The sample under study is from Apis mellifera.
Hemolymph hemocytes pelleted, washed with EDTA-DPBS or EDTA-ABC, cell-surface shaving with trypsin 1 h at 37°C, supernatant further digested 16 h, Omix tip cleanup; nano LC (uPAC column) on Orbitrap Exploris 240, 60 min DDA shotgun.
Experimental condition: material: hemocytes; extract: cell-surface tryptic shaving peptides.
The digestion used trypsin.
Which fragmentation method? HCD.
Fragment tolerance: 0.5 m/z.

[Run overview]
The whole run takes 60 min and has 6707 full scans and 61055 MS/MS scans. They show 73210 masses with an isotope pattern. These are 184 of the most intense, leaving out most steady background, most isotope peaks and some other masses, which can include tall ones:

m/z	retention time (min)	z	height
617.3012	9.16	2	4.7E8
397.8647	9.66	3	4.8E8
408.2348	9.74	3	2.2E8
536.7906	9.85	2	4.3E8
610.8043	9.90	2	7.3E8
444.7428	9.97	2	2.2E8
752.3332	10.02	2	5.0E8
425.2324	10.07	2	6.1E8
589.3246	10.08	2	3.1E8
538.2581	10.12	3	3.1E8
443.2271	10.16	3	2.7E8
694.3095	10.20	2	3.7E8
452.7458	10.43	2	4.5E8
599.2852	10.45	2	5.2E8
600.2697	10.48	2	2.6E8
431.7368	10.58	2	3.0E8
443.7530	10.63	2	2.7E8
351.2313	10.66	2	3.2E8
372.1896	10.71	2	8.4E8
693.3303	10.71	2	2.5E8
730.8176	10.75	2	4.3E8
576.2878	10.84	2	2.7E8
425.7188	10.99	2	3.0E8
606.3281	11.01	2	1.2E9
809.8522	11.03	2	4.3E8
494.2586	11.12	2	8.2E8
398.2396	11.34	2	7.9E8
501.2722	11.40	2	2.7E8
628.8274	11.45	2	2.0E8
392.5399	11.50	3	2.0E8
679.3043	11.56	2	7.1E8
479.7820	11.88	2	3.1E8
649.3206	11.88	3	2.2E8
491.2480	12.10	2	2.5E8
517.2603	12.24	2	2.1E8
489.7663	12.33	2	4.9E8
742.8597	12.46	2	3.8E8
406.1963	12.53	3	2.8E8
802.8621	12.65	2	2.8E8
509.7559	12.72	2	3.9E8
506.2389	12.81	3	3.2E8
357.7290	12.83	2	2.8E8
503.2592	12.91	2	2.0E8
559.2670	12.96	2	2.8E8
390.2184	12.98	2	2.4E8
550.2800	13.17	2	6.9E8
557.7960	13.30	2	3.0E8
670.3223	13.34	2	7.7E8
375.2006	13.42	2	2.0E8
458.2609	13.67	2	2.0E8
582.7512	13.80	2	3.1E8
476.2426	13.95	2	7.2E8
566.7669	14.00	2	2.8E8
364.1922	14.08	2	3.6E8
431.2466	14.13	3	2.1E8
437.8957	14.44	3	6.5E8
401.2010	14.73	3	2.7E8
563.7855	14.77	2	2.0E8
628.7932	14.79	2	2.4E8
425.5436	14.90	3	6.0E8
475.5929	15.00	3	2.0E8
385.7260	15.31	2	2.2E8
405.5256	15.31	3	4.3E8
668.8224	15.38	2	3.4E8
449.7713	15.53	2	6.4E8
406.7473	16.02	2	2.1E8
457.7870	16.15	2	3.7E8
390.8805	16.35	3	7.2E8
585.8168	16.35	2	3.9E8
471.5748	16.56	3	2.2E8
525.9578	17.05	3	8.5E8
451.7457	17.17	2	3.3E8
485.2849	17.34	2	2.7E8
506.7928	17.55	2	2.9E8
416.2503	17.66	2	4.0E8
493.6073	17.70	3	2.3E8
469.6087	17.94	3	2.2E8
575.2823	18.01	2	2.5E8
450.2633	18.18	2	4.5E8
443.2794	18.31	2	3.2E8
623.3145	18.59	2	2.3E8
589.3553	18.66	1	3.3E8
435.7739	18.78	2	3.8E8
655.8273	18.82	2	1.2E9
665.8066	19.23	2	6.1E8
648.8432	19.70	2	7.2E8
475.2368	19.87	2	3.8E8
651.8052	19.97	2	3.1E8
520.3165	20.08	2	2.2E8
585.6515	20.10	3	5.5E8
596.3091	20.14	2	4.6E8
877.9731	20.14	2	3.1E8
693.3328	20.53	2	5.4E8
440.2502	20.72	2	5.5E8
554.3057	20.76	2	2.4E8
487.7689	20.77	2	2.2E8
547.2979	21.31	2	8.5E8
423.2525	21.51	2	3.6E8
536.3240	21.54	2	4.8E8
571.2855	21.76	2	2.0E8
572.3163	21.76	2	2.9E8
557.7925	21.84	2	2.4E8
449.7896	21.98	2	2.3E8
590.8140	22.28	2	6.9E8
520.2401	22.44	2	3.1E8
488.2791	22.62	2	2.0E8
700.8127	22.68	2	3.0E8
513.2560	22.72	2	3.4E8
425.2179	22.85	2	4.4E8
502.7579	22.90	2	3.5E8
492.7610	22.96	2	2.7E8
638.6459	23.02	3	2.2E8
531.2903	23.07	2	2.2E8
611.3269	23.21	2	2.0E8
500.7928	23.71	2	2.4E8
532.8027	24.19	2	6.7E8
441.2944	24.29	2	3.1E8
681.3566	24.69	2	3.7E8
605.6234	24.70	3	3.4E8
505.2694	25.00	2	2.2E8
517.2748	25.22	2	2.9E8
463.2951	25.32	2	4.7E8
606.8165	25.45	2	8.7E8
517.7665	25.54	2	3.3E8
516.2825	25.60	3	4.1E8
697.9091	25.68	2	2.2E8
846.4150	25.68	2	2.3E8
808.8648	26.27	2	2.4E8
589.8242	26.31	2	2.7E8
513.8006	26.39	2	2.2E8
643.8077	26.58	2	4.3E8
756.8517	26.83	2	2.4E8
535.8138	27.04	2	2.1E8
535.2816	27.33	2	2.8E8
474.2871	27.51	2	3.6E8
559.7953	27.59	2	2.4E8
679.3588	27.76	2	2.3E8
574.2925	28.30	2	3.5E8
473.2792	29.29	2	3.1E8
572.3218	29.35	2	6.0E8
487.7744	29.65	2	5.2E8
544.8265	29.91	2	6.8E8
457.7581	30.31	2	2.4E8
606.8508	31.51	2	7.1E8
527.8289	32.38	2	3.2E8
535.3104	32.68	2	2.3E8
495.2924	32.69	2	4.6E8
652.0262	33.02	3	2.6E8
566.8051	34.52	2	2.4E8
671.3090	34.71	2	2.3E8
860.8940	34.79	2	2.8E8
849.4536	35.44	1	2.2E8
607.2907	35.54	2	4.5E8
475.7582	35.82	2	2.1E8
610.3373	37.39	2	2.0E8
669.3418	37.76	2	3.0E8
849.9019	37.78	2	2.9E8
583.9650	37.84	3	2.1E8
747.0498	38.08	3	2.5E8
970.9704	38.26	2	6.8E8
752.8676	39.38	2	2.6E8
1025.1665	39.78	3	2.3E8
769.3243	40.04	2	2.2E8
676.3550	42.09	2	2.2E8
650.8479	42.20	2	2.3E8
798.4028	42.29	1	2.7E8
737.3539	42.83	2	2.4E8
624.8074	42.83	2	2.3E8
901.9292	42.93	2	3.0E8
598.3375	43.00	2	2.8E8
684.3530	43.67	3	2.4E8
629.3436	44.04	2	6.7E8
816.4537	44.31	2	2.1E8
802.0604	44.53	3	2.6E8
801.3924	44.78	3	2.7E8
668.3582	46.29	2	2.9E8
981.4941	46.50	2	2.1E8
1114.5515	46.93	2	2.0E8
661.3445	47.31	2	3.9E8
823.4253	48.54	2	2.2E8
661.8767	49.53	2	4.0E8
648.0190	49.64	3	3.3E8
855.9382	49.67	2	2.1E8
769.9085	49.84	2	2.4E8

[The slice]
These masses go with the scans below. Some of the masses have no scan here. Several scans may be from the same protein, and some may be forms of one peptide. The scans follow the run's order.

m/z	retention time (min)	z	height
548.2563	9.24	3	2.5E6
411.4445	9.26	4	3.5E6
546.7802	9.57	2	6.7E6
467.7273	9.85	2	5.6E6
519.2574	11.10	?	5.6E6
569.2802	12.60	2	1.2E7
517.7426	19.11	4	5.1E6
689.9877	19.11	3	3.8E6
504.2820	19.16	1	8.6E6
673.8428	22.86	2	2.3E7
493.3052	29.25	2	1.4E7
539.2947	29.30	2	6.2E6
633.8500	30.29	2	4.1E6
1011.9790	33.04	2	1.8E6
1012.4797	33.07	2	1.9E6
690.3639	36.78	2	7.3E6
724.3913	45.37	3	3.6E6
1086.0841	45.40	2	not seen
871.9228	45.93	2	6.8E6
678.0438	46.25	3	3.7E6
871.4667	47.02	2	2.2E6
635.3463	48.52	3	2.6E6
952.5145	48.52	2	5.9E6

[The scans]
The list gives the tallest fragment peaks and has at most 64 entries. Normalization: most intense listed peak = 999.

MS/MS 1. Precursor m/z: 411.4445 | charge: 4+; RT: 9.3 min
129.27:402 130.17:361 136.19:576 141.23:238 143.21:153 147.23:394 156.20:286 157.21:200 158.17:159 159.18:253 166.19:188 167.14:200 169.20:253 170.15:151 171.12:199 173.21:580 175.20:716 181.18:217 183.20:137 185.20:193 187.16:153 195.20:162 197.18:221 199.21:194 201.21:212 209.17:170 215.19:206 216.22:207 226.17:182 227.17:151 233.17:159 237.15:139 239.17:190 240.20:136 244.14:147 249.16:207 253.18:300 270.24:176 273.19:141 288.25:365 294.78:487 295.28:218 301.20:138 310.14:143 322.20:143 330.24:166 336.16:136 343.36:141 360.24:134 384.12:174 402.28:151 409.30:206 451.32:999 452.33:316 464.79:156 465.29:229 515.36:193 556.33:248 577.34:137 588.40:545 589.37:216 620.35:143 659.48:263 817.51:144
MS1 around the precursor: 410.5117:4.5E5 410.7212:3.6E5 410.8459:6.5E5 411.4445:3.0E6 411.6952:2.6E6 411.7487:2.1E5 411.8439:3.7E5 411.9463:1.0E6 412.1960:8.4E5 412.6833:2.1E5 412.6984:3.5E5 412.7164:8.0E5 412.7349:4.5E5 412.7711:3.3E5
Fragment annotation:
175.20: y1 +R
288.25: y2 +L
451.32: y3 +Y
588.40: y4 +H
294.78: y4^2
659.48: y5 +A
817.51: y7 +GT
409.30: y7^2
244.14: b2 +NE
270.24: y2-H2O
226.17: b2-H2O or y3^2
136.19: immonium Y
452.33: y3 M+1
589.37: y4 M+1
Rank 1: NETHDTQGTAHYLR [99%]
Source protein: Cytochrome b-c1 complex subunit 2, mitochondrial (552671, A0A7M7R8Q3)

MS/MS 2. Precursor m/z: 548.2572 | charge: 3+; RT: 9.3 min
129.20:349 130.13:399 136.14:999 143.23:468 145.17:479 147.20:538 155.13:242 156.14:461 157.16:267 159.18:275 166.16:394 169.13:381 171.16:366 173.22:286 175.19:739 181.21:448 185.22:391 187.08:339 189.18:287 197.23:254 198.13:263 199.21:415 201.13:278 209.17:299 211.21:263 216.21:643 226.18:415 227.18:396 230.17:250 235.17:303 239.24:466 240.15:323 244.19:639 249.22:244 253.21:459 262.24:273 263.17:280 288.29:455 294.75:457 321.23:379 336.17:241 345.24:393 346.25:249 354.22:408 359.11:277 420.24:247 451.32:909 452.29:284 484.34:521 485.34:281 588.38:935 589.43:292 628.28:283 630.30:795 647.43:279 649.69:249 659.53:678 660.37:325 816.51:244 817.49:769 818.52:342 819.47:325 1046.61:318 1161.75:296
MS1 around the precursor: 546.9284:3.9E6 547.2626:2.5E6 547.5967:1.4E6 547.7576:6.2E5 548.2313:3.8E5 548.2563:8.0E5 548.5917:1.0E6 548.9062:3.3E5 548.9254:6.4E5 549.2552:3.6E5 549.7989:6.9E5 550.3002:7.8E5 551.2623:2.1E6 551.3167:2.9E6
The same neutral mass as scan 1, in a different charge state and at about the same time. Shared peaks include that scan's b2, y1, y2, y3, y4, y4^2, y5 and y7.
Fragment annotation:
175.19: y1 +R
288.29: y2 +L
451.32: y3 +Y
588.38: y4 +H
294.75: y4^2
659.53: y5 +A
817.49: y7 +GT
1046.61: y9 +TQ
1161.75: y10 +D
649.69: y11^2 +H
244.19: b2 +NE
345.24: b3 +T
173.22: b3^2
216.21: a2
226.18: b2-H2O or y3^2
136.14: immonium Y
452.29: y3 M+1
589.43: y4 M+1
660.37: y5 M+1
818.52: y7 M+1
Rank 1: NETHDTQGTAHYLR [99%]
Source protein: Cytochrome b-c1 complex subunit 2, mitochondrial (552671, A0A7M7R8Q3)

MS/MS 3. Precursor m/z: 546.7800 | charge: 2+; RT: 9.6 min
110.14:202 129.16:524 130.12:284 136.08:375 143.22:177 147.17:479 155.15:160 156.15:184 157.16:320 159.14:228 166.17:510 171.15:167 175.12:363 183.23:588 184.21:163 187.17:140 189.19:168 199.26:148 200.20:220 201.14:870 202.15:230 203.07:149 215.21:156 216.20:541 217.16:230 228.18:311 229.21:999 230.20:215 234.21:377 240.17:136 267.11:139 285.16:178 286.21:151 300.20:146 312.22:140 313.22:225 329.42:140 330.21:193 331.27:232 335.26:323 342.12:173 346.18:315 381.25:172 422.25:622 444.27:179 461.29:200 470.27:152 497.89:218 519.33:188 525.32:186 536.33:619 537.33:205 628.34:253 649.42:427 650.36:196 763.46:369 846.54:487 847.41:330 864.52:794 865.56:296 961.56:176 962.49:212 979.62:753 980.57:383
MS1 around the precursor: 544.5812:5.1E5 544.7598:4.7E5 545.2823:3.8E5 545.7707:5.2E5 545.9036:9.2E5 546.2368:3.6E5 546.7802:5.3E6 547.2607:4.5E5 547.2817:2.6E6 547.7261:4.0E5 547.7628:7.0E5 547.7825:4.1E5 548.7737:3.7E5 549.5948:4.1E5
Fragment annotation:
147.17: y1 +K
234.21: y2 +S
335.26: y3 +T
422.25: y4 +S
536.33: y5 +N
649.42: y6 +L
763.46: y7 +N
864.52: y8 +T
979.62: y9 +D
229.21: b2 +ID
330.21: b3 +T
444.27: b4 +N
129.16: y1-H2O
519.33: y5-NH3
961.56: y9-H2O
962.49: y9-NH3
312.22: b3-H2O
201.14: a2
537.33: y5 M+1
650.36: y6 M+1
865.56: y8 M+1
980.57: y9 M+1
Rank 1: IDTNLNSTSK [99%]
Source protein: Succinate dehydrogenase [ubiquinone] iron-sulfur subunit, mitochondrial (LOC551169, A0A7M7KYX3)

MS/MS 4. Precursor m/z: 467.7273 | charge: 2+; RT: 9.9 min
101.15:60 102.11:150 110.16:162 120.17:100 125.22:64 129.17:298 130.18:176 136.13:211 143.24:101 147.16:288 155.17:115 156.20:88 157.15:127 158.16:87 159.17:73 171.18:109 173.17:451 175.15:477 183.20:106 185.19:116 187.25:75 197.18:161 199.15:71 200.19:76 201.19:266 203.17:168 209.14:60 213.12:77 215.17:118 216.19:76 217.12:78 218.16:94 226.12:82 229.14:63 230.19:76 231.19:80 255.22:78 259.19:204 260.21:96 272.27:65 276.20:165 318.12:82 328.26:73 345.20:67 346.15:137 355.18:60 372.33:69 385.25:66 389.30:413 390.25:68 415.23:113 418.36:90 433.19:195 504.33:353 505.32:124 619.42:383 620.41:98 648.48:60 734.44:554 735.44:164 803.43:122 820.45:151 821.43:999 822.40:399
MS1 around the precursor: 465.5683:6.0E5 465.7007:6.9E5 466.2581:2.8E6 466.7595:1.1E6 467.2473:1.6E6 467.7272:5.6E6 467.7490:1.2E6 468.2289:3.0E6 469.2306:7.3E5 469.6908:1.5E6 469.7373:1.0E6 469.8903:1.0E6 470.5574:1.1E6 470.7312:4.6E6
Fragment annotation:
175.15: y1 +R
276.20: y2 +T
389.30: y3 +I
504.33: y4 +D
619.42: y5 +D
734.44: y6 +D
821.43: y7 +S
201.19: b2 +LS
157.15: y1-H2O
259.19: y2-NH3
372.33: y3-NH3
803.43: y7-H2O
183.20: b2-H2O
173.17: a2
390.25: y3 M+1
505.32: y4 M+1
620.41: y5 M+1
735.44: y6 M+1
822.40: y7 M+1
Rank 1: LSDDDITR [99%]
Source protein: Cytochrome b-c1 complex subunit 2, mitochondrial (552671, A0A7M7R8Q3)

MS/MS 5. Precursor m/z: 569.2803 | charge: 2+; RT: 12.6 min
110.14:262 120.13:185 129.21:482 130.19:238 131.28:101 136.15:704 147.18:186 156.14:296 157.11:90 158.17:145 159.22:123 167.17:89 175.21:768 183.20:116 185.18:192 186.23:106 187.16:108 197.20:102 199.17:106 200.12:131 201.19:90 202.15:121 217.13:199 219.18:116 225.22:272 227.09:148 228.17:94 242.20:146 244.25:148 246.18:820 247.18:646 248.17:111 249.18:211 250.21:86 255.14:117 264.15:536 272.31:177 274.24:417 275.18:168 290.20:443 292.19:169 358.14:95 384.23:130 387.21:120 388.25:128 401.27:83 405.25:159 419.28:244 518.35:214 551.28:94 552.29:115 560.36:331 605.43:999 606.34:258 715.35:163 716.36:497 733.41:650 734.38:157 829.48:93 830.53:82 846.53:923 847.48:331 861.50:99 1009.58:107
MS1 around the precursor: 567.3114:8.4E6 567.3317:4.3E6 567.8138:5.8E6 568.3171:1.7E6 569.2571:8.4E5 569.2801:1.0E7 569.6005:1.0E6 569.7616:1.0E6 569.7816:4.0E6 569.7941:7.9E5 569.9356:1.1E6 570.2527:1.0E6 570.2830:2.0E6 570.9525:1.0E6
Fragment annotation:
175.21: y1 +R
290.20: y2 +D
419.28: y3 +E
518.35: y4 +V
605.43: y5 +S
733.41: y6 +Q
846.53: y7 +L
1009.58: y8 +Y
292.19: b2 +QY
405.25: b3 +L
158.17: y1-NH3
401.27: y3-H2O
716.36: y6-NH3
829.48: y7-NH3
274.24: b2-H2O
387.21: b3-H2O
388.25: b3-NH3
264.15: a2
560.36: prec-H2O^2
136.15: immonium Y
606.34: y5 M+1
734.38: y6 M+1
847.48: y7 M+1
Rank 1: QYLQSVEDR [99%]
Source protein: Succinate dehydrogenase [ubiquinone] iron-sulfur subunit, mitochondrial (LOC551169, A0A7M7KYX3)

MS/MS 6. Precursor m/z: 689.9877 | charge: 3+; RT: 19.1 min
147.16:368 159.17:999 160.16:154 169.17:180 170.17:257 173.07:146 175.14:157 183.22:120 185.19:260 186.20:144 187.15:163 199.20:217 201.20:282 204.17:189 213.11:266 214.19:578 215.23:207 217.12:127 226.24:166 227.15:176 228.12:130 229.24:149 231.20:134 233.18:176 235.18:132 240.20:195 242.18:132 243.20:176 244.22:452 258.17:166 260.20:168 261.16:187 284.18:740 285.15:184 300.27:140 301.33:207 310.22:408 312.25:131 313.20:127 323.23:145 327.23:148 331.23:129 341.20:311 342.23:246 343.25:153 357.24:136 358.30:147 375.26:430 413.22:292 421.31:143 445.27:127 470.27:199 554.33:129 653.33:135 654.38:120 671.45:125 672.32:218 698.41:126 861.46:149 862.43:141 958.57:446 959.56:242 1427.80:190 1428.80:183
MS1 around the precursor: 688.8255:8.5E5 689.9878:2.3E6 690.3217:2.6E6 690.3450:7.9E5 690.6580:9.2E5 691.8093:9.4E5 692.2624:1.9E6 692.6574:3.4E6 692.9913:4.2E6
Fragment annotation:
147.16: y1 +K
310.22: y2 +Y
698.41: y5 +MQE
861.46: y6 +Y
958.57: y7 +P
1427.80: y11
301.33: b2 +WN
421.31: y3-H2O
284.18: b2-NH3 or y4^2
159.17: immonium W
959.56: y7 M+1
1428.80: y11 M+1
Rank 1: WNPDKPDEKPYMQEYK [99%]
Source protein: Succinate dehydrogenase [ubiquinone] iron-sulfur subunit, mitochondrial (LOC551169, A0A7M7KYX3)

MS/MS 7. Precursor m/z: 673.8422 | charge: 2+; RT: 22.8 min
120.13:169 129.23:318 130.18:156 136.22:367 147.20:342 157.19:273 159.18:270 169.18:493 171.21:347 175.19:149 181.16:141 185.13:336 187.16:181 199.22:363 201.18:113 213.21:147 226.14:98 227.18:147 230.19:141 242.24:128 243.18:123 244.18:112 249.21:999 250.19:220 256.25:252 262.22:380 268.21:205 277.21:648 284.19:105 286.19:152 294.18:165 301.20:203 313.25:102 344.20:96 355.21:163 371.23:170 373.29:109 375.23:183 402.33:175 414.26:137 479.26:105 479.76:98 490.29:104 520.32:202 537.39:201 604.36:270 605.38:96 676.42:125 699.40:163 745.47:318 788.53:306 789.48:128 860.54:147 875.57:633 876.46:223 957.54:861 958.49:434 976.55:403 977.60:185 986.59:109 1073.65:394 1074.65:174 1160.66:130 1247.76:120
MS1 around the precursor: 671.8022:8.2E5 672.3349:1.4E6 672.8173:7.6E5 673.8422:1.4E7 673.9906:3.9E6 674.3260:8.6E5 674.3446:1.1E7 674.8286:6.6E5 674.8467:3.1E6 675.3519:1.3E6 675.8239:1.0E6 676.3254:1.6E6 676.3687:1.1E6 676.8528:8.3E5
Fragment annotation:
147.20: y1 +K
262.22: y2 +D
375.23: y3 +I
490.29: y4 +D
604.36: y5 +N
788.53: y7 +LA
875.57: y8 +S
976.55: y9 +T
1073.65: y10 +P
537.39: y10^2
1160.66: y11 +S
1247.76: y12 +S
187.16: b2 +VS
371.23: b4 +SP
129.23: y1-H2O
169.18: b2-H2O
256.25: b3-H2O
159.18: a2
605.38: y5 M+1
789.48: y7 M+1
876.46: y8 M+1
977.60: y9 M+1
1074.65: y10 M+1
Rank 1: VSSPTSLANDIDK [99%]
Source protein: Cytochrome b-c1 complex subunit 2, mitochondrial (552671, A0A7M7R8Q3)

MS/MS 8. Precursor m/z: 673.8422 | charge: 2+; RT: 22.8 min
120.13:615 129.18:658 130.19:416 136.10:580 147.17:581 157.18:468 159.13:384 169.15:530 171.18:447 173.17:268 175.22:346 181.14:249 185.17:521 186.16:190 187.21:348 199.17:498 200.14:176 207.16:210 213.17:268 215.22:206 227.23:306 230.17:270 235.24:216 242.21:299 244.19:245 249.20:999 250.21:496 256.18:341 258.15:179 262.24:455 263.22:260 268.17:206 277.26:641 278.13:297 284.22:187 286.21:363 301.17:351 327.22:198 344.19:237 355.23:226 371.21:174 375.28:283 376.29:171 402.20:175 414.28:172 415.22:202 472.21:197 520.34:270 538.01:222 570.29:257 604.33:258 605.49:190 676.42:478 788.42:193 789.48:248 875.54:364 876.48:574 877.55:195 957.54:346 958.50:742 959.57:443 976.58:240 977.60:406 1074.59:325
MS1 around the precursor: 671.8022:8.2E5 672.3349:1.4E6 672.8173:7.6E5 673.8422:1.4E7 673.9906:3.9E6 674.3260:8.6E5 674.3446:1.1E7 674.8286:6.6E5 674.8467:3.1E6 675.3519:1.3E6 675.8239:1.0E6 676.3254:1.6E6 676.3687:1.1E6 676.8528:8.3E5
The same precursor as scan 7 and at about the same time. Recurring here: that scan's b4, y1, y2, y3, y5, y7, y8 and y9.
Fragment annotation:
147.17: y1 +K
262.24: y2 +D
375.28: y3 +I
604.33: y5 +ND
788.42: y7 +LA
875.54: y8 +S
976.58: y9 +T
187.21: b2 +VS
371.21: b4 +SP
472.21: b5 +T
129.18: y1-H2O
244.19: y2-H2O
169.15: b2-H2O
256.18: b3-H2O
159.13: a2
Rank 1: VSSPTSLANDIDK [99%]
Source protein: Cytochrome b-c1 complex subunit 2, mitochondrial (552671, A0A7M7R8Q3)

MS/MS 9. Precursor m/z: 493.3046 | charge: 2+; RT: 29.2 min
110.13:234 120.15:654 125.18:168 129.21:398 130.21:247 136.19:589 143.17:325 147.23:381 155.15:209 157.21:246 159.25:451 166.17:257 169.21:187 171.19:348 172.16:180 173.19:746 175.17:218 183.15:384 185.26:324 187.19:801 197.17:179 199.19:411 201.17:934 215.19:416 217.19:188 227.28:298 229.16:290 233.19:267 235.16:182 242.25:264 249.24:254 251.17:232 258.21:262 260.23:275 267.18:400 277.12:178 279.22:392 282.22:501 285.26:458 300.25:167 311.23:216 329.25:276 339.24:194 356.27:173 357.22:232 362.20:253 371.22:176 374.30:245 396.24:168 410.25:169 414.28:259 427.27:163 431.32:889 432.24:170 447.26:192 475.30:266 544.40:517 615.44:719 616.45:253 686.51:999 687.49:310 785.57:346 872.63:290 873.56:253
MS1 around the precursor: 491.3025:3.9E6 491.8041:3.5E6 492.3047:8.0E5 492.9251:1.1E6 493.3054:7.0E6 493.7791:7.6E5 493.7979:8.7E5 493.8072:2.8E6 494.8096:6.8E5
Fragment annotation:
147.23: y1 +K
260.23: y2 +L
374.30: y3 +N
431.32: y4 +G
544.40: y5 +I
615.44: y6 +A
686.51: y7 +A
785.57: y8 +V
872.63: y9 +S
201.17: b2 +LS
300.25: b3 +V
371.22: b4 +A
129.21: y1-H2O
242.25: y2-H2O
356.27: y3-H2O
357.22: y3-NH3
183.15: b2-H2O
282.22: b3-H2O
173.19: a2
414.28: y4-NH3 or a5
432.24: y4 M+1
616.45: y6 M+1
687.49: y7 M+1
Rank 1: LSVAAIGNLK [99%]
Source protein: Cytochrome b-c1 complex subunit 2, mitochondrial (552671, A0A7M7R8Q3)

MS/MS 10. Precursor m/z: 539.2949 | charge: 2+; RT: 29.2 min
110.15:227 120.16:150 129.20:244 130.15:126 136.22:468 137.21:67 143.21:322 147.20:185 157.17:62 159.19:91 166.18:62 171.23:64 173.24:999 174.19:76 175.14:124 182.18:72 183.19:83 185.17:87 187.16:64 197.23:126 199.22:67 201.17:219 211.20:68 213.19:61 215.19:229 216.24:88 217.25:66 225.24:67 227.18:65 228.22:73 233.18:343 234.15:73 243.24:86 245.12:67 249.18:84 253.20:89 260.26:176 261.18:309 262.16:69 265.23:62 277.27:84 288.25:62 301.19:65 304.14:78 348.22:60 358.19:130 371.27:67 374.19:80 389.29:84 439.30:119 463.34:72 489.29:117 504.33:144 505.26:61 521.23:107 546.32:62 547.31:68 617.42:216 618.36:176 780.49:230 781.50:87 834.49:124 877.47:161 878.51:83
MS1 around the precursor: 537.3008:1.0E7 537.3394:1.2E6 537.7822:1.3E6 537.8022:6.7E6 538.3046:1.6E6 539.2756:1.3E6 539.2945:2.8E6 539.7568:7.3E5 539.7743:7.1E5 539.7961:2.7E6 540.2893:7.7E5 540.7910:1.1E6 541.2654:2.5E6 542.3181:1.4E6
Fragment annotation:
147.20: y1 +K
260.26: y2 +L
389.29: y3 +E
504.33: y4 +D
617.42: y5 +I
780.49: y6 +Y
877.47: y7 +P
439.30: y7^2
201.17: b2 +TV
129.20: y1-H2O
243.24: y2-NH3
371.27: y3-H2O
183.19: b2-H2O
173.24: a2
136.22: immonium Y
505.26: y4 M+1
781.50: y6 M+1
878.51: y7 M+1
Rank 1: TVPYIDELK [99%]
Source protein: Cytochrome b-c1 complex subunit 2, mitochondrial (552671, A0A7M7R8Q3)

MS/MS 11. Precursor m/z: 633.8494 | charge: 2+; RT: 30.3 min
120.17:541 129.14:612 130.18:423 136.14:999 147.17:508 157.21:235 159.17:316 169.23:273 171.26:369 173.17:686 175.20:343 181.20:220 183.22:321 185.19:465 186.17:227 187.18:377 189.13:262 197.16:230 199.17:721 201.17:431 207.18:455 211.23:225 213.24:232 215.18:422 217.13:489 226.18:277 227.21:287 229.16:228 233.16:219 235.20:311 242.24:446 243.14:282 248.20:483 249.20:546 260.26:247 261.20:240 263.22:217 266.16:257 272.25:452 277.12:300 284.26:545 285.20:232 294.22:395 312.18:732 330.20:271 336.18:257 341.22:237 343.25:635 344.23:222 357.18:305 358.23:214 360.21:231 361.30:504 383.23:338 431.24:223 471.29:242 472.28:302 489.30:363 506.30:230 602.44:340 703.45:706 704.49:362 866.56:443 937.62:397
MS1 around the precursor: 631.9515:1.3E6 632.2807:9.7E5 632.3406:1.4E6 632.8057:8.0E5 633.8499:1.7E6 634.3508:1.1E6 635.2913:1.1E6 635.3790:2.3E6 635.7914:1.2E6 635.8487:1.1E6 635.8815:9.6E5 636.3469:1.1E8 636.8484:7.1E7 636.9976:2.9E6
Fragment annotation:
147.17: y1 +K
248.20: y2 +T
361.30: y3 +I
489.30: y4 +Q
602.44: y5 +L
703.45: y6 +T
866.56: y7 +Y
937.62: y8 +A
217.13: b2 +ES
330.20: b3 +I
129.14: y1-H2O
471.29: y4-H2O
312.18: b3-H2O
383.23: b4-H2O
189.13: a2
136.14: immonium Y
704.49: y6 M+1
Rank 1: ESIAYTLQITK [99%]
Source protein: Cytochrome b-c1 complex subunit 2, mitochondrial (552671, A0A7M7R8Q3)

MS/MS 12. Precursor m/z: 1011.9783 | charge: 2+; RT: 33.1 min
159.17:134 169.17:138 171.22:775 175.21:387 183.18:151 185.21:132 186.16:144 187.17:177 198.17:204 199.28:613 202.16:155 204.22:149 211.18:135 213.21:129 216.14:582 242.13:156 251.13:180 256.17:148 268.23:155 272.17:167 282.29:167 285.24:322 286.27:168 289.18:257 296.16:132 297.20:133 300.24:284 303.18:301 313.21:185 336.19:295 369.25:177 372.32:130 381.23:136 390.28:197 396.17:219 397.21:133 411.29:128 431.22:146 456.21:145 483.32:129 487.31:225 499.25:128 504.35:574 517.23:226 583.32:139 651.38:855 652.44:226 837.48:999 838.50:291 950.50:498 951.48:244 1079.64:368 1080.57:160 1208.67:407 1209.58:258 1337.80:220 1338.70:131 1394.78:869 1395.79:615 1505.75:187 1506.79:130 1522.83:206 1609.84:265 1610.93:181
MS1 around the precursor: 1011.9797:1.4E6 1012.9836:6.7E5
Fragment annotation:
175.21: y1 +R
289.18: y2 +N
390.28: y3 +T
504.35: y4 +N
651.38: y5 +F
837.48: y6 +W
950.50: y7 +L
1079.64: y8 +E
1208.67: y9 +E
1337.80: y10 +E
1394.78: y11 +G
1522.83: y12 +Q
1609.84: y13 +S
199.28: b2 +VV
300.24: b3 +T
372.32: y3-H2O
487.31: y4-NH3
1505.75: y12-NH3
282.29: b3-H2O
483.32: b5-H2O
171.22: a2
272.17: y2-NH3 or a3
159.17: immonium W
652.44: y5 M+1
838.50: y6 M+1
951.48: y7 M+1
1080.57: y8 M+1
1209.58: y9 M+1
1338.70: y10 M+1
1395.79: y11 M+1
1506.79: y12-NH3 M+1
1610.93: y13 M+1
Rank 1: VVTNSQGEEELWFNTNR [99%]
Source protein: Major royal jelly protein 1 (727110, A0A7M7FZD8)

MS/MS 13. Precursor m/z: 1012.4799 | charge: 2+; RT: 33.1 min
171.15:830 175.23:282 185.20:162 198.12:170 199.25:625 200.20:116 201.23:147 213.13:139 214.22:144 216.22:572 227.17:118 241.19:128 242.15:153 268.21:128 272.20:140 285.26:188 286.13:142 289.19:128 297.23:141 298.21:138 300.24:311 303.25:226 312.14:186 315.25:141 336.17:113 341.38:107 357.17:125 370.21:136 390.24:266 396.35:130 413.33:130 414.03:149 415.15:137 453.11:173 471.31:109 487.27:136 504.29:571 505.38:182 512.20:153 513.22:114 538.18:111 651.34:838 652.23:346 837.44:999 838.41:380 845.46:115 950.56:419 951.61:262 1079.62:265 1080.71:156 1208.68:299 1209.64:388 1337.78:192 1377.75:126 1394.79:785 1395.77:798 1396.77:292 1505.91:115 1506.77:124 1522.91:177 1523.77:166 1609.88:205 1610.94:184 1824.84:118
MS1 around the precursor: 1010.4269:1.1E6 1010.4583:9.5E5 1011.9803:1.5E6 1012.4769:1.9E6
Fragment annotation:
175.23: y1 +R
289.19: y2 +N
390.24: y3 +T
504.29: y4 +N
651.34: y5 +F
837.44: y6 +W
950.56: y7 +L
1079.62: y8 +E
1208.68: y9 +E
1337.78: y10 +E
1394.79: y11 +G
1522.91: y12 +Q
1609.88: y13 +S
1824.84: y15 +TN
199.25: b2 +VV
300.24: b3 +T
487.27: y4-NH3
1377.75: y11-NH3
396.35: b4-H2O
171.15: a2
272.20: a3 or y2-NH3
505.38: y4 M+1
652.23: y5 M+1
838.41: y6 M+1
951.61: y7 M+1
1080.71: y8 M+1
1395.77: y11 M+1
1523.77: y12 M+1
1610.94: y13 M+1
Rank 1: VVTNSQGEEELWFNTNR picked at isotope +1 [99%]
Source protein: Major royal jelly protein 1 (727110, A0A7M7FZD8)

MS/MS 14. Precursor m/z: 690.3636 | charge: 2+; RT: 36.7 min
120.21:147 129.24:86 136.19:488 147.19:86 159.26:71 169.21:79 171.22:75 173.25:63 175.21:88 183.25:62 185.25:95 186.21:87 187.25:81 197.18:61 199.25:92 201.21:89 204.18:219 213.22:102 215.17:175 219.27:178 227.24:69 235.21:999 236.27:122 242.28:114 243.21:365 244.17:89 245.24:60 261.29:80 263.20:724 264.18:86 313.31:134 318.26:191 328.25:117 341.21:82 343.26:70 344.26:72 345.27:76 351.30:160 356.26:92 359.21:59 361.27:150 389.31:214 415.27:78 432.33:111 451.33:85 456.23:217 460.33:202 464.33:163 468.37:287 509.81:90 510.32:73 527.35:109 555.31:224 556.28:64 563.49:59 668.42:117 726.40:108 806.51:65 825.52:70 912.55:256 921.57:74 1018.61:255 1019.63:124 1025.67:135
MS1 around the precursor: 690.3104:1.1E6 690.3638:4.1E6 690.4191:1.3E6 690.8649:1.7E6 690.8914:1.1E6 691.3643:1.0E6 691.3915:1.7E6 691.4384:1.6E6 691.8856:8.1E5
Fragment annotation:
147.19: y1 +K
204.18: y2 +G
351.30: y3 +F
464.33: y4 +L
563.49: y5 +V
806.51: y7 +DQ
921.57: y8 +D
1018.61: y9 +P
509.81: y9^2
263.20: b2 +YV
129.24: y1-H2O
344.26: b3-H2O
345.27: b3-NH3
235.21: a2
120.21: immonium F
1019.63: y9 M+1
Rank 1: YVVPDDQVLFGK [99%]
Source protein: Major royal jelly protein 1 (727110, A0A7M7FZD8)

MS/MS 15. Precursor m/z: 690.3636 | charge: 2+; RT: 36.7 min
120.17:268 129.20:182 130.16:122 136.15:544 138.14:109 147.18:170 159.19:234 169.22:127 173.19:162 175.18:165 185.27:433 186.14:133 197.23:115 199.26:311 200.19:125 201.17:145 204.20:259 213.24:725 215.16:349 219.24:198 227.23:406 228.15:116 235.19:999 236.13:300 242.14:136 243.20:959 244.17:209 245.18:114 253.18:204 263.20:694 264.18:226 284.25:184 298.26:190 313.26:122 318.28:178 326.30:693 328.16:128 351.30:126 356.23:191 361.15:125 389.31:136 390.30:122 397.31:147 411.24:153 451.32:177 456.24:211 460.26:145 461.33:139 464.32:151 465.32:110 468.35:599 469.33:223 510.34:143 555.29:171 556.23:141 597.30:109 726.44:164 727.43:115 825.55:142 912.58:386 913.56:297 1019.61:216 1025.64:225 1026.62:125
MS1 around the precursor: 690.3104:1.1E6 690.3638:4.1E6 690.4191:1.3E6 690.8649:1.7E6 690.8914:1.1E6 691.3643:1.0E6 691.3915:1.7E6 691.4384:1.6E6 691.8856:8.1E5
Same precursor as scan 14 and at about the same time. Shared peaks include scan 14's b2, y1, y2, y3 and y4.
Fragment annotation:
147.18: y1 +K
204.20: y2 +G
351.30: y3 +F
464.32: y4 +L
263.20: b2 +YV
129.20: y1-H2O
235.19: a2
120.17: immonium F
Rank 1: YVVPDDQVLFGK [99%]
Source protein: Major royal jelly protein 1 (727110, A0A7M7FZD8)

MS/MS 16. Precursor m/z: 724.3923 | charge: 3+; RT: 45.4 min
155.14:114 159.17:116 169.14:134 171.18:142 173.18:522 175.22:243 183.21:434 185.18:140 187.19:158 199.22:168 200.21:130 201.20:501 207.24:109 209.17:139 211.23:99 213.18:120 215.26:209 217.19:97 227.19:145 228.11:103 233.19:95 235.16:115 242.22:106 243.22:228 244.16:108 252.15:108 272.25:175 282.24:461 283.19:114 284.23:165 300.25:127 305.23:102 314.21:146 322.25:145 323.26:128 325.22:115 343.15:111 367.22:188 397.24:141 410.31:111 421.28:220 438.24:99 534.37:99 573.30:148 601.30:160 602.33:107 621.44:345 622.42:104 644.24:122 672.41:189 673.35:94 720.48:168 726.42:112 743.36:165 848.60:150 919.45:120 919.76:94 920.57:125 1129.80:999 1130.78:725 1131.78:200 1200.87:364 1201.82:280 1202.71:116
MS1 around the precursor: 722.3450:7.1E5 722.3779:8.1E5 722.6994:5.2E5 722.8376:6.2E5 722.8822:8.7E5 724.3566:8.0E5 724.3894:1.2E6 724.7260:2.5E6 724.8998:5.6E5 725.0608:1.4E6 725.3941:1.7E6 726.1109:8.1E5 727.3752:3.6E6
Fragment annotation:
175.22: y1 +R
322.25: y2 +F
421.28: y3 +V
211.23: y3^2
534.37: y4 +I
621.44: y5 +S
848.60: y7 +QV
919.76: y8 +A
1129.80: y10 +PI
1200.87: y11 +A
201.20: b2 +VT
300.25: b3 +V
305.23: y2-NH3
183.21: b2-H2O
282.24: b3-H2O
173.18: a2
272.25: a3
601.30: y11^2 or y16^3
720.48: y6 or b7
726.42: b14^2 or y13^2
622.42: y5 M+1
1130.78: y10 M+1
1201.82: y11 M+1
Rank 1: VTVAAYDNHAPIAQVSIVFR [99%]
Source protein: Cytochrome b-c1 complex subunit 2, mitochondrial (552671, A0A7M7R8Q3)

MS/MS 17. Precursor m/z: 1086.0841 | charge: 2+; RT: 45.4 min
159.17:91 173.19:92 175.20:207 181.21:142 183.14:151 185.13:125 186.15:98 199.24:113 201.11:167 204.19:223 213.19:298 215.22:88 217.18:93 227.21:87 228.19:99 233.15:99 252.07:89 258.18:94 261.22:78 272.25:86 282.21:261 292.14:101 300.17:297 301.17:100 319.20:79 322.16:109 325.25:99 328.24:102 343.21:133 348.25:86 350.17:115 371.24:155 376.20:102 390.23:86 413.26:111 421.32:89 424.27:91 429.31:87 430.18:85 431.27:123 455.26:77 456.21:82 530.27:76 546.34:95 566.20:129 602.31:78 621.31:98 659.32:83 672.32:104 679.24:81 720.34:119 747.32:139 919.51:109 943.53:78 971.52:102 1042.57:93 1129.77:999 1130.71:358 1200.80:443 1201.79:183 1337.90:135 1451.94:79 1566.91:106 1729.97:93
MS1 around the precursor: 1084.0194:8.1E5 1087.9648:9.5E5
The same neutral mass as scan 16, at another charge and at about the same time. Shared peaks include scan 16's b3, y1, y2, y3, y5, y8, y10 and y11.
Fragment annotation:
175.20: y1 +R
322.16: y2 +F
421.32: y3 +V
621.31: y5 +SI
919.51: y8 +AQV
1129.77: y10 +PI
1200.80: y11 +A
1337.90: y12 +H
1451.94: y13 +N
1566.91: y14 +D
1729.97: y15 +Y
201.11: b2 +VT
300.17: b3 +V
371.24: b4 +A
971.52: b9
1042.57: b10 +A
183.14: b2-H2O
282.21: b3-H2O
424.27: b5-H2O
173.19: a2
272.25: a3
343.21: a4
943.53: a9
720.34: b7 or y6
1130.71: y10 M+1
1201.79: y11 M+1
Rank 1: VTVAAYDNHAPIAQVSIVFR [99%]
Source protein: Cytochrome b-c1 complex subunit 2, mitochondrial (552671, A0A7M7R8Q3)

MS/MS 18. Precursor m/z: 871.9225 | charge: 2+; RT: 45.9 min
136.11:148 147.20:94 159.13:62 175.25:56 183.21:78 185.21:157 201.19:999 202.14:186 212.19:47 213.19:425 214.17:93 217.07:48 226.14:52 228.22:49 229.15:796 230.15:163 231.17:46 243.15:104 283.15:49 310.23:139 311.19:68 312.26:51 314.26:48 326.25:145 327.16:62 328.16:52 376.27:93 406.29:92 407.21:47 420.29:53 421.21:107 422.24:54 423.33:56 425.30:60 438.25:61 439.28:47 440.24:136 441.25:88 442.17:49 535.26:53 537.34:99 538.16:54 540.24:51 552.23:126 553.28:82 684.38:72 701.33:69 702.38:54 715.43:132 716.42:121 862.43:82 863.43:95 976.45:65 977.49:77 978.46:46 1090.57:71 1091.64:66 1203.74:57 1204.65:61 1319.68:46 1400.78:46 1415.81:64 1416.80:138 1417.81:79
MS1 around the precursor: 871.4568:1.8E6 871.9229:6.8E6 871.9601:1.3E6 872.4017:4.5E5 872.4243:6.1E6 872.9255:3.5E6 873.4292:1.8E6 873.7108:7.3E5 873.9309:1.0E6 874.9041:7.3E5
Fragment annotation:
147.20: y1 +K
438.25: y3 +QY
552.23: y4 +N
715.43: y5 +Y
862.43: y6 +F
976.45: y7 +N
1090.57: y8 +N
1203.74: y9 +L
229.15: b2 +DL
425.30: b4 +VP
540.24: b5 +D
420.29: y3-H2O
421.21: y3-NH3
535.26: y4-NH3
1416.80: b12-NH3
201.19: a2
310.23: y2 or b3-H2O
136.11: immonium Y
1417.81: b12-NH3 M+1
Rank 1: DLVPDLNNFYNQYK [99%]
Source protein: Succinate dehydrogenase [ubiquinone] iron-sulfur subunit, mitochondrial (LOC551169, A0A7M7KYX3)

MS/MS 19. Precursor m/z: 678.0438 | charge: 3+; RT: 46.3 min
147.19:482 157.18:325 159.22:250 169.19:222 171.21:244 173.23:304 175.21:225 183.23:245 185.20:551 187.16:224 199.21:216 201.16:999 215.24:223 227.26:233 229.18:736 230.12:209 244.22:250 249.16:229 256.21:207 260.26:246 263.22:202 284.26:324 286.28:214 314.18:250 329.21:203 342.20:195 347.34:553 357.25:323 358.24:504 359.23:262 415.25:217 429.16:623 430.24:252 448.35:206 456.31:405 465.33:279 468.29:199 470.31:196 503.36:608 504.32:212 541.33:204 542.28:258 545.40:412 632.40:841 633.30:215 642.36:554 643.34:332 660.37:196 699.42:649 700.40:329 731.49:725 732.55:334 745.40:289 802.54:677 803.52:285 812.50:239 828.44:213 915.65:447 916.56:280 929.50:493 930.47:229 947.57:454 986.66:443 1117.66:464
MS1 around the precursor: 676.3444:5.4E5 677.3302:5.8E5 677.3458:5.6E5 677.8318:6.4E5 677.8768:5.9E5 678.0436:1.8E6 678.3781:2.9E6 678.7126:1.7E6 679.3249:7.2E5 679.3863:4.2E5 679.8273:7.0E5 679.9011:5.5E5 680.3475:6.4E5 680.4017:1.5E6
Fragment annotation:
147.19: y1 +K
260.26: y2 +L
347.34: y3 +S
503.36: y5 +GV
731.49: y7 +VE
802.54: y8 +A
915.65: y9 +I
986.66: y10 +A
745.40: b7
947.57: b9 +TT
1117.66: b11 +VA
329.21: y3-H2O
342.20: b3-NH3
828.44: b8-H2O
929.50: b9-H2O
632.40: y6 or b6
504.32: y5 M+1
732.55: y7 M+1
803.52: y8 M+1
916.56: y9 M+1
Rank 1: KETGTDLTTVAIAVEGVSLK [99%]
Source protein: Cytochrome b-c1 complex subunit 2, mitochondrial (552671, A0A7M7R8Q3)

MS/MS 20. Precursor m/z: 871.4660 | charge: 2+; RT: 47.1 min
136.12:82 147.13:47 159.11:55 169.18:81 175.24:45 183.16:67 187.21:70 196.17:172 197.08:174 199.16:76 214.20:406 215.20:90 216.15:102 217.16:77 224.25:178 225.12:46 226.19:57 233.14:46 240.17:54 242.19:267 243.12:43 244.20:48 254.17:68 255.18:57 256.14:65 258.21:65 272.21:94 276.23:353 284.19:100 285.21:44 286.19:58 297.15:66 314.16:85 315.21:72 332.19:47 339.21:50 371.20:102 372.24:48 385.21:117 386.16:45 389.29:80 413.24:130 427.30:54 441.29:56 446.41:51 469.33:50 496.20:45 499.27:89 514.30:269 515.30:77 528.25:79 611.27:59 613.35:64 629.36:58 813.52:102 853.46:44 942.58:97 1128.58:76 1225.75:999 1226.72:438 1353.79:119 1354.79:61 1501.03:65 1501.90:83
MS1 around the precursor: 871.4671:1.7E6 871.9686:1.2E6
Fragment annotation:
175.24: y1 +R
272.21: y2 +P
385.21: y3 +L
514.30: y4 +E
629.36: y5 +D
813.52: y7 +IA
942.58: y8 +E
1128.58: y9 +W
1225.75: y10 +P
613.35: y10^2
1353.79: y11 +K
242.19: b2 +QI
389.29: b3 +F
254.17: y2-H2O
224.25: b2-H2O
371.20: b3-H2O
499.27: b4-H2O
214.20: a2
159.11: immonium W
515.30: y4 M+1
1226.72: y10 M+1
1354.79: y11 M+1
Rank 1: QIFKPWEIADELPR [99%]
Source protein: Cytochrome b-c1 complex subunit 2, mitochondrial (552671, A0A7M7R8Q3)

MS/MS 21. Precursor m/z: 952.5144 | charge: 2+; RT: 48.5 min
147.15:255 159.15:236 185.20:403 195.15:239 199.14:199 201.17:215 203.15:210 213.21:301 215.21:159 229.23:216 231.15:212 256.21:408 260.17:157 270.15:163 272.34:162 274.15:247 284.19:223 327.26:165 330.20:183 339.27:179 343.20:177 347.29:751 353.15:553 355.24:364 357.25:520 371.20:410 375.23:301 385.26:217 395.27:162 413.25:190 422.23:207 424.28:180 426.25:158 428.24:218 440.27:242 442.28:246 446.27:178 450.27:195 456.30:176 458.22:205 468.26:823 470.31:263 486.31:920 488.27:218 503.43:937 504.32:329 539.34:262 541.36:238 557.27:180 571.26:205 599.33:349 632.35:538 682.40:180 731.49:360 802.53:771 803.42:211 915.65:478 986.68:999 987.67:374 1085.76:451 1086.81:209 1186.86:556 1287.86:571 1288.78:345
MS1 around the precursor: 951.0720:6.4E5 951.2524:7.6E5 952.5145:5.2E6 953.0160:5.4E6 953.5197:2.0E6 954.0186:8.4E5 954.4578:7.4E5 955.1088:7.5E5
Compared with scan 19, the neutral mass is about 128.10 Da lighter. The peaks in common include that scan's y1, y3, y5, y7, y8, y9 and y10.
Fragment annotation:
147.15: y1 +K
347.29: y3 +SL
446.27: y4 +V
503.43: y5 +G
632.35: y6 +E
731.49: y7 +V
802.53: y8 +A
915.65: y9 +I
986.68: y10 +A
1085.76: y11 +V
1186.86: y12 +T
1287.86: y13 +T
231.15: b2 +ET
330.20: y3-NH3
213.21: b2-H2O
270.15: b3-H2O
371.20: b4-H2O
486.31: b5-H2O
599.33: b6-H2O
203.15: a2
260.17: a3
803.42: y8 M+1
987.67: y10 M+1
1086.81: y11 M+1
1288.78: y13 M+1
Rank 1: ETGTDLTTVAIAVEGVSLK [99%]
Source protein: Cytochrome b-c1 complex subunit 2, mitochondrial (552671, A0A7M7R8Q3)

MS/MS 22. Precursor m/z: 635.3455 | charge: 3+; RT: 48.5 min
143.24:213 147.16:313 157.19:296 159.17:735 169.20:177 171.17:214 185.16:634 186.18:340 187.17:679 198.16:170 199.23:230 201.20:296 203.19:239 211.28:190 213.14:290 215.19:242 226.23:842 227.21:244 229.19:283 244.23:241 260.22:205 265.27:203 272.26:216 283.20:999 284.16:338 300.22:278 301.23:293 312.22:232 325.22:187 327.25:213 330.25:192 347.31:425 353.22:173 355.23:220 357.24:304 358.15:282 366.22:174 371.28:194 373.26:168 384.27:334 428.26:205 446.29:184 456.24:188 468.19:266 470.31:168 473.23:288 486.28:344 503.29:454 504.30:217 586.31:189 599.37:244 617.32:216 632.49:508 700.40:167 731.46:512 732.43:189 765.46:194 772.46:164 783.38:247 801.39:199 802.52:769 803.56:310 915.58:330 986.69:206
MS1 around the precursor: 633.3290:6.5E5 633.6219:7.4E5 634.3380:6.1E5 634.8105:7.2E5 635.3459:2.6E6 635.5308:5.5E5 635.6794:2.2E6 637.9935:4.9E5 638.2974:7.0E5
The same neutral mass as scan 21, in a different charge state and at about the same time. The peaks in common include that scan's y3, y4, y5, y6, y7, y8, y9 and y10.
Fragment annotation:
147.16: y1 +K
260.22: y2 +L
347.31: y3 +S
446.29: y4 +V
503.29: y5 +G
632.49: y6 +E
731.46: y7 +V
366.22: y7^2
802.52: y8 +A
915.58: y9 +I
986.69: y10 +A
617.32: b6
330.25: y3-NH3
213.14: b2-H2O
700.40: b7-H2O
801.39: b8-H2O
203.19: a2
732.43: y7 M+1
803.56: y8 M+1
Rank 1: ETGTDLTTVAIAVEGVSLK [99%]
Source protein: Cytochrome b-c1 complex subunit 2, mitochondrial (552671, A0A7M7R8Q3)

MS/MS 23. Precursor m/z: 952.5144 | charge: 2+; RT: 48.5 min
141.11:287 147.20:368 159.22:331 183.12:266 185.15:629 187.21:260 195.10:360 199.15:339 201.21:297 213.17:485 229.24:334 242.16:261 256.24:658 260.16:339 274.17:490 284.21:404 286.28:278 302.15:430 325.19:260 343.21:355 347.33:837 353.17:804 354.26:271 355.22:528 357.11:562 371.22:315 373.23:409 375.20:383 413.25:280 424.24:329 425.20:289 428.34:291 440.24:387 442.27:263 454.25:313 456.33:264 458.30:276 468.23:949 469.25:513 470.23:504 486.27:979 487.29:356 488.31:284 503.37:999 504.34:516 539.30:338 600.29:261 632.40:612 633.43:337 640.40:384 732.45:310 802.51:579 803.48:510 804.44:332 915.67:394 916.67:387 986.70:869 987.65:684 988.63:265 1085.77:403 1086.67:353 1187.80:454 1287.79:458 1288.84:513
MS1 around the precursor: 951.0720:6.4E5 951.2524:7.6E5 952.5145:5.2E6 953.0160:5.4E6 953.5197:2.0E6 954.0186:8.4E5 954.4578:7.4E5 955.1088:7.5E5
Same precursor as scan 21 and at about the same time. Recurring here: that scan's y3, y5, y6, y8, y9, y10, y11 and y13.
Fragment annotation:
147.20: y1 +K
347.33: y3 +SL
503.37: y5 +GV
632.40: y6 +E
802.51: y8 +AV
915.67: y9 +I
458.30: y9^2
986.70: y10 +A
1085.77: y11 +V
1287.79: y13 +TT
242.16: y2-H2O
428.34: y4-H2O
213.17: b2-H2O
371.22: b4-H2O
486.27: b5-H2O
600.29: b6-NH3
260.16: a3 or y2
487.29: b5-H2O M+1
633.43: y6 M+1
987.65: y10 M+1
1086.67: y11 M+1
Rank 1: ETGTDLTTVAIAVEGVSLK [99%]
Source protein: Cytochrome b-c1 complex subunit 2, mitochondrial (552671, A0A7M7R8Q3)

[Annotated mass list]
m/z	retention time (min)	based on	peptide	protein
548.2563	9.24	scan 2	NETHDTQGTAHYLR	Cytochrome b-c1 complex subunit 2, mitochondrial (A0A7M7R8Q3)
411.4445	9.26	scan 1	NETHDTQGTAHYLR	Cytochrome b-c1 complex subunit 2, mitochondrial (A0A7M7R8Q3)
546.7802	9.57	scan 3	IDTNLNSTSK	Succinate dehydrogenase [ubiquinone] iron-sulfur subunit, mitochondrial (A0A7M7KYX3)
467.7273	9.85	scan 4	LSDDDITR	Cytochrome b-c1 complex subunit 2, mitochondrial (A0A7M7R8Q3)
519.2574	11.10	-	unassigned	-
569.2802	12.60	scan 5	QYLQSVEDR	Succinate dehydrogenase [ubiquinone] iron-sulfur subunit, mitochondrial (A0A7M7KYX3)
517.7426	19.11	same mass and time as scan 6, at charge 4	WNPDKPDEKPYMQEYK	Succinate dehydrogenase [ubiquinone] iron-sulfur subunit, mitochondrial (A0A7M7KYX3)
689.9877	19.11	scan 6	WNPDKPDEKPYMQEYK	Succinate dehydrogenase [ubiquinone] iron-sulfur subunit, mitochondrial (A0A7M7KYX3)
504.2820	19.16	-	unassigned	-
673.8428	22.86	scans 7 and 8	VSSPTSLANDIDK	Cytochrome b-c1 complex subunit 2, mitochondrial (A0A7M7R8Q3)
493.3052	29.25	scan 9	LSVAAIGNLK	Cytochrome b-c1 complex subunit 2, mitochondrial (A0A7M7R8Q3)
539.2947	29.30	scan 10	TVPYIDELK	Cytochrome b-c1 complex subunit 2, mitochondrial (A0A7M7R8Q3)
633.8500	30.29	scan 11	ESIAYTLQITK	Cytochrome b-c1 complex subunit 2, mitochondrial (A0A7M7R8Q3)
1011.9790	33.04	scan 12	VVTNSQGEEELWFNTNR	Major royal jelly protein 1 (A0A7M7FZD8)
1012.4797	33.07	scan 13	VVTNSQGEEELWFNTNR picked at isotope +1	Major royal jelly protein 1 (A0A7M7FZD8)
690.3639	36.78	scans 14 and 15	YVVPDDQVLFGK	Major royal jelly protein 1 (A0A7M7FZD8)
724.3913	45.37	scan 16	VTVAAYDNHAPIAQVSIVFR	Cytochrome b-c1 complex subunit 2, mitochondrial (A0A7M7R8Q3)
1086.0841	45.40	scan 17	VTVAAYDNHAPIAQVSIVFR	Cytochrome b-c1 complex subunit 2, mitochondrial (A0A7M7R8Q3)
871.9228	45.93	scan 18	DLVPDLNNFYNQYK	Succinate dehydrogenase [ubiquinone] iron-sulfur subunit, mitochondrial (A0A7M7KYX3)
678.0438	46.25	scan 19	KETGTDLTTVAIAVEGVSLK	Cytochrome b-c1 complex subunit 2, mitochondrial (A0A7M7R8Q3)
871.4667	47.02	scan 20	QIFKPWEIADELPR	Cytochrome b-c1 complex subunit 2, mitochondrial (A0A7M7R8Q3)
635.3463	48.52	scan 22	ETGTDLTTVAIAVEGVSLK	Cytochrome b-c1 complex subunit 2, mitochondrial (A0A7M7R8Q3)
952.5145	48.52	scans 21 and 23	ETGTDLTTVAIAVEGVSLK	Cytochrome b-c1 complex subunit 2, mitochondrial (A0A7M7R8Q3)

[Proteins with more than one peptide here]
- Scans 1, 2, 4, 7, 8, 9, 10, 11, 16, 17, 19, 20, 21, 22 and 23: 10 peptides of Cytochrome b-c1 complex subunit 2, mitochondrial (552671, A0A7M7R8Q3). These scans cover residues 41-60, 65-78, 111-121, 138-151, 250-269, 354-361, 394-406 and 424-442 of its 442 residues.
- Scans 3, 5, 6 and 18: 4 peptides of Succinate dehydrogenase [ubiquinone] iron-sulfur subunit, mitochondrial (LOC551169, A0A7M7KYX3). These scans cover residues 40-55, 110-119, 131-144 and 162-170 of its 278 residues.
- Scans 12, 13, 14 and 15: 2 peptides of Major royal jelly protein 1 (727110, A0A7M7FZD8). These scans cover residues 156-167 and 347-363 of its 409 residues.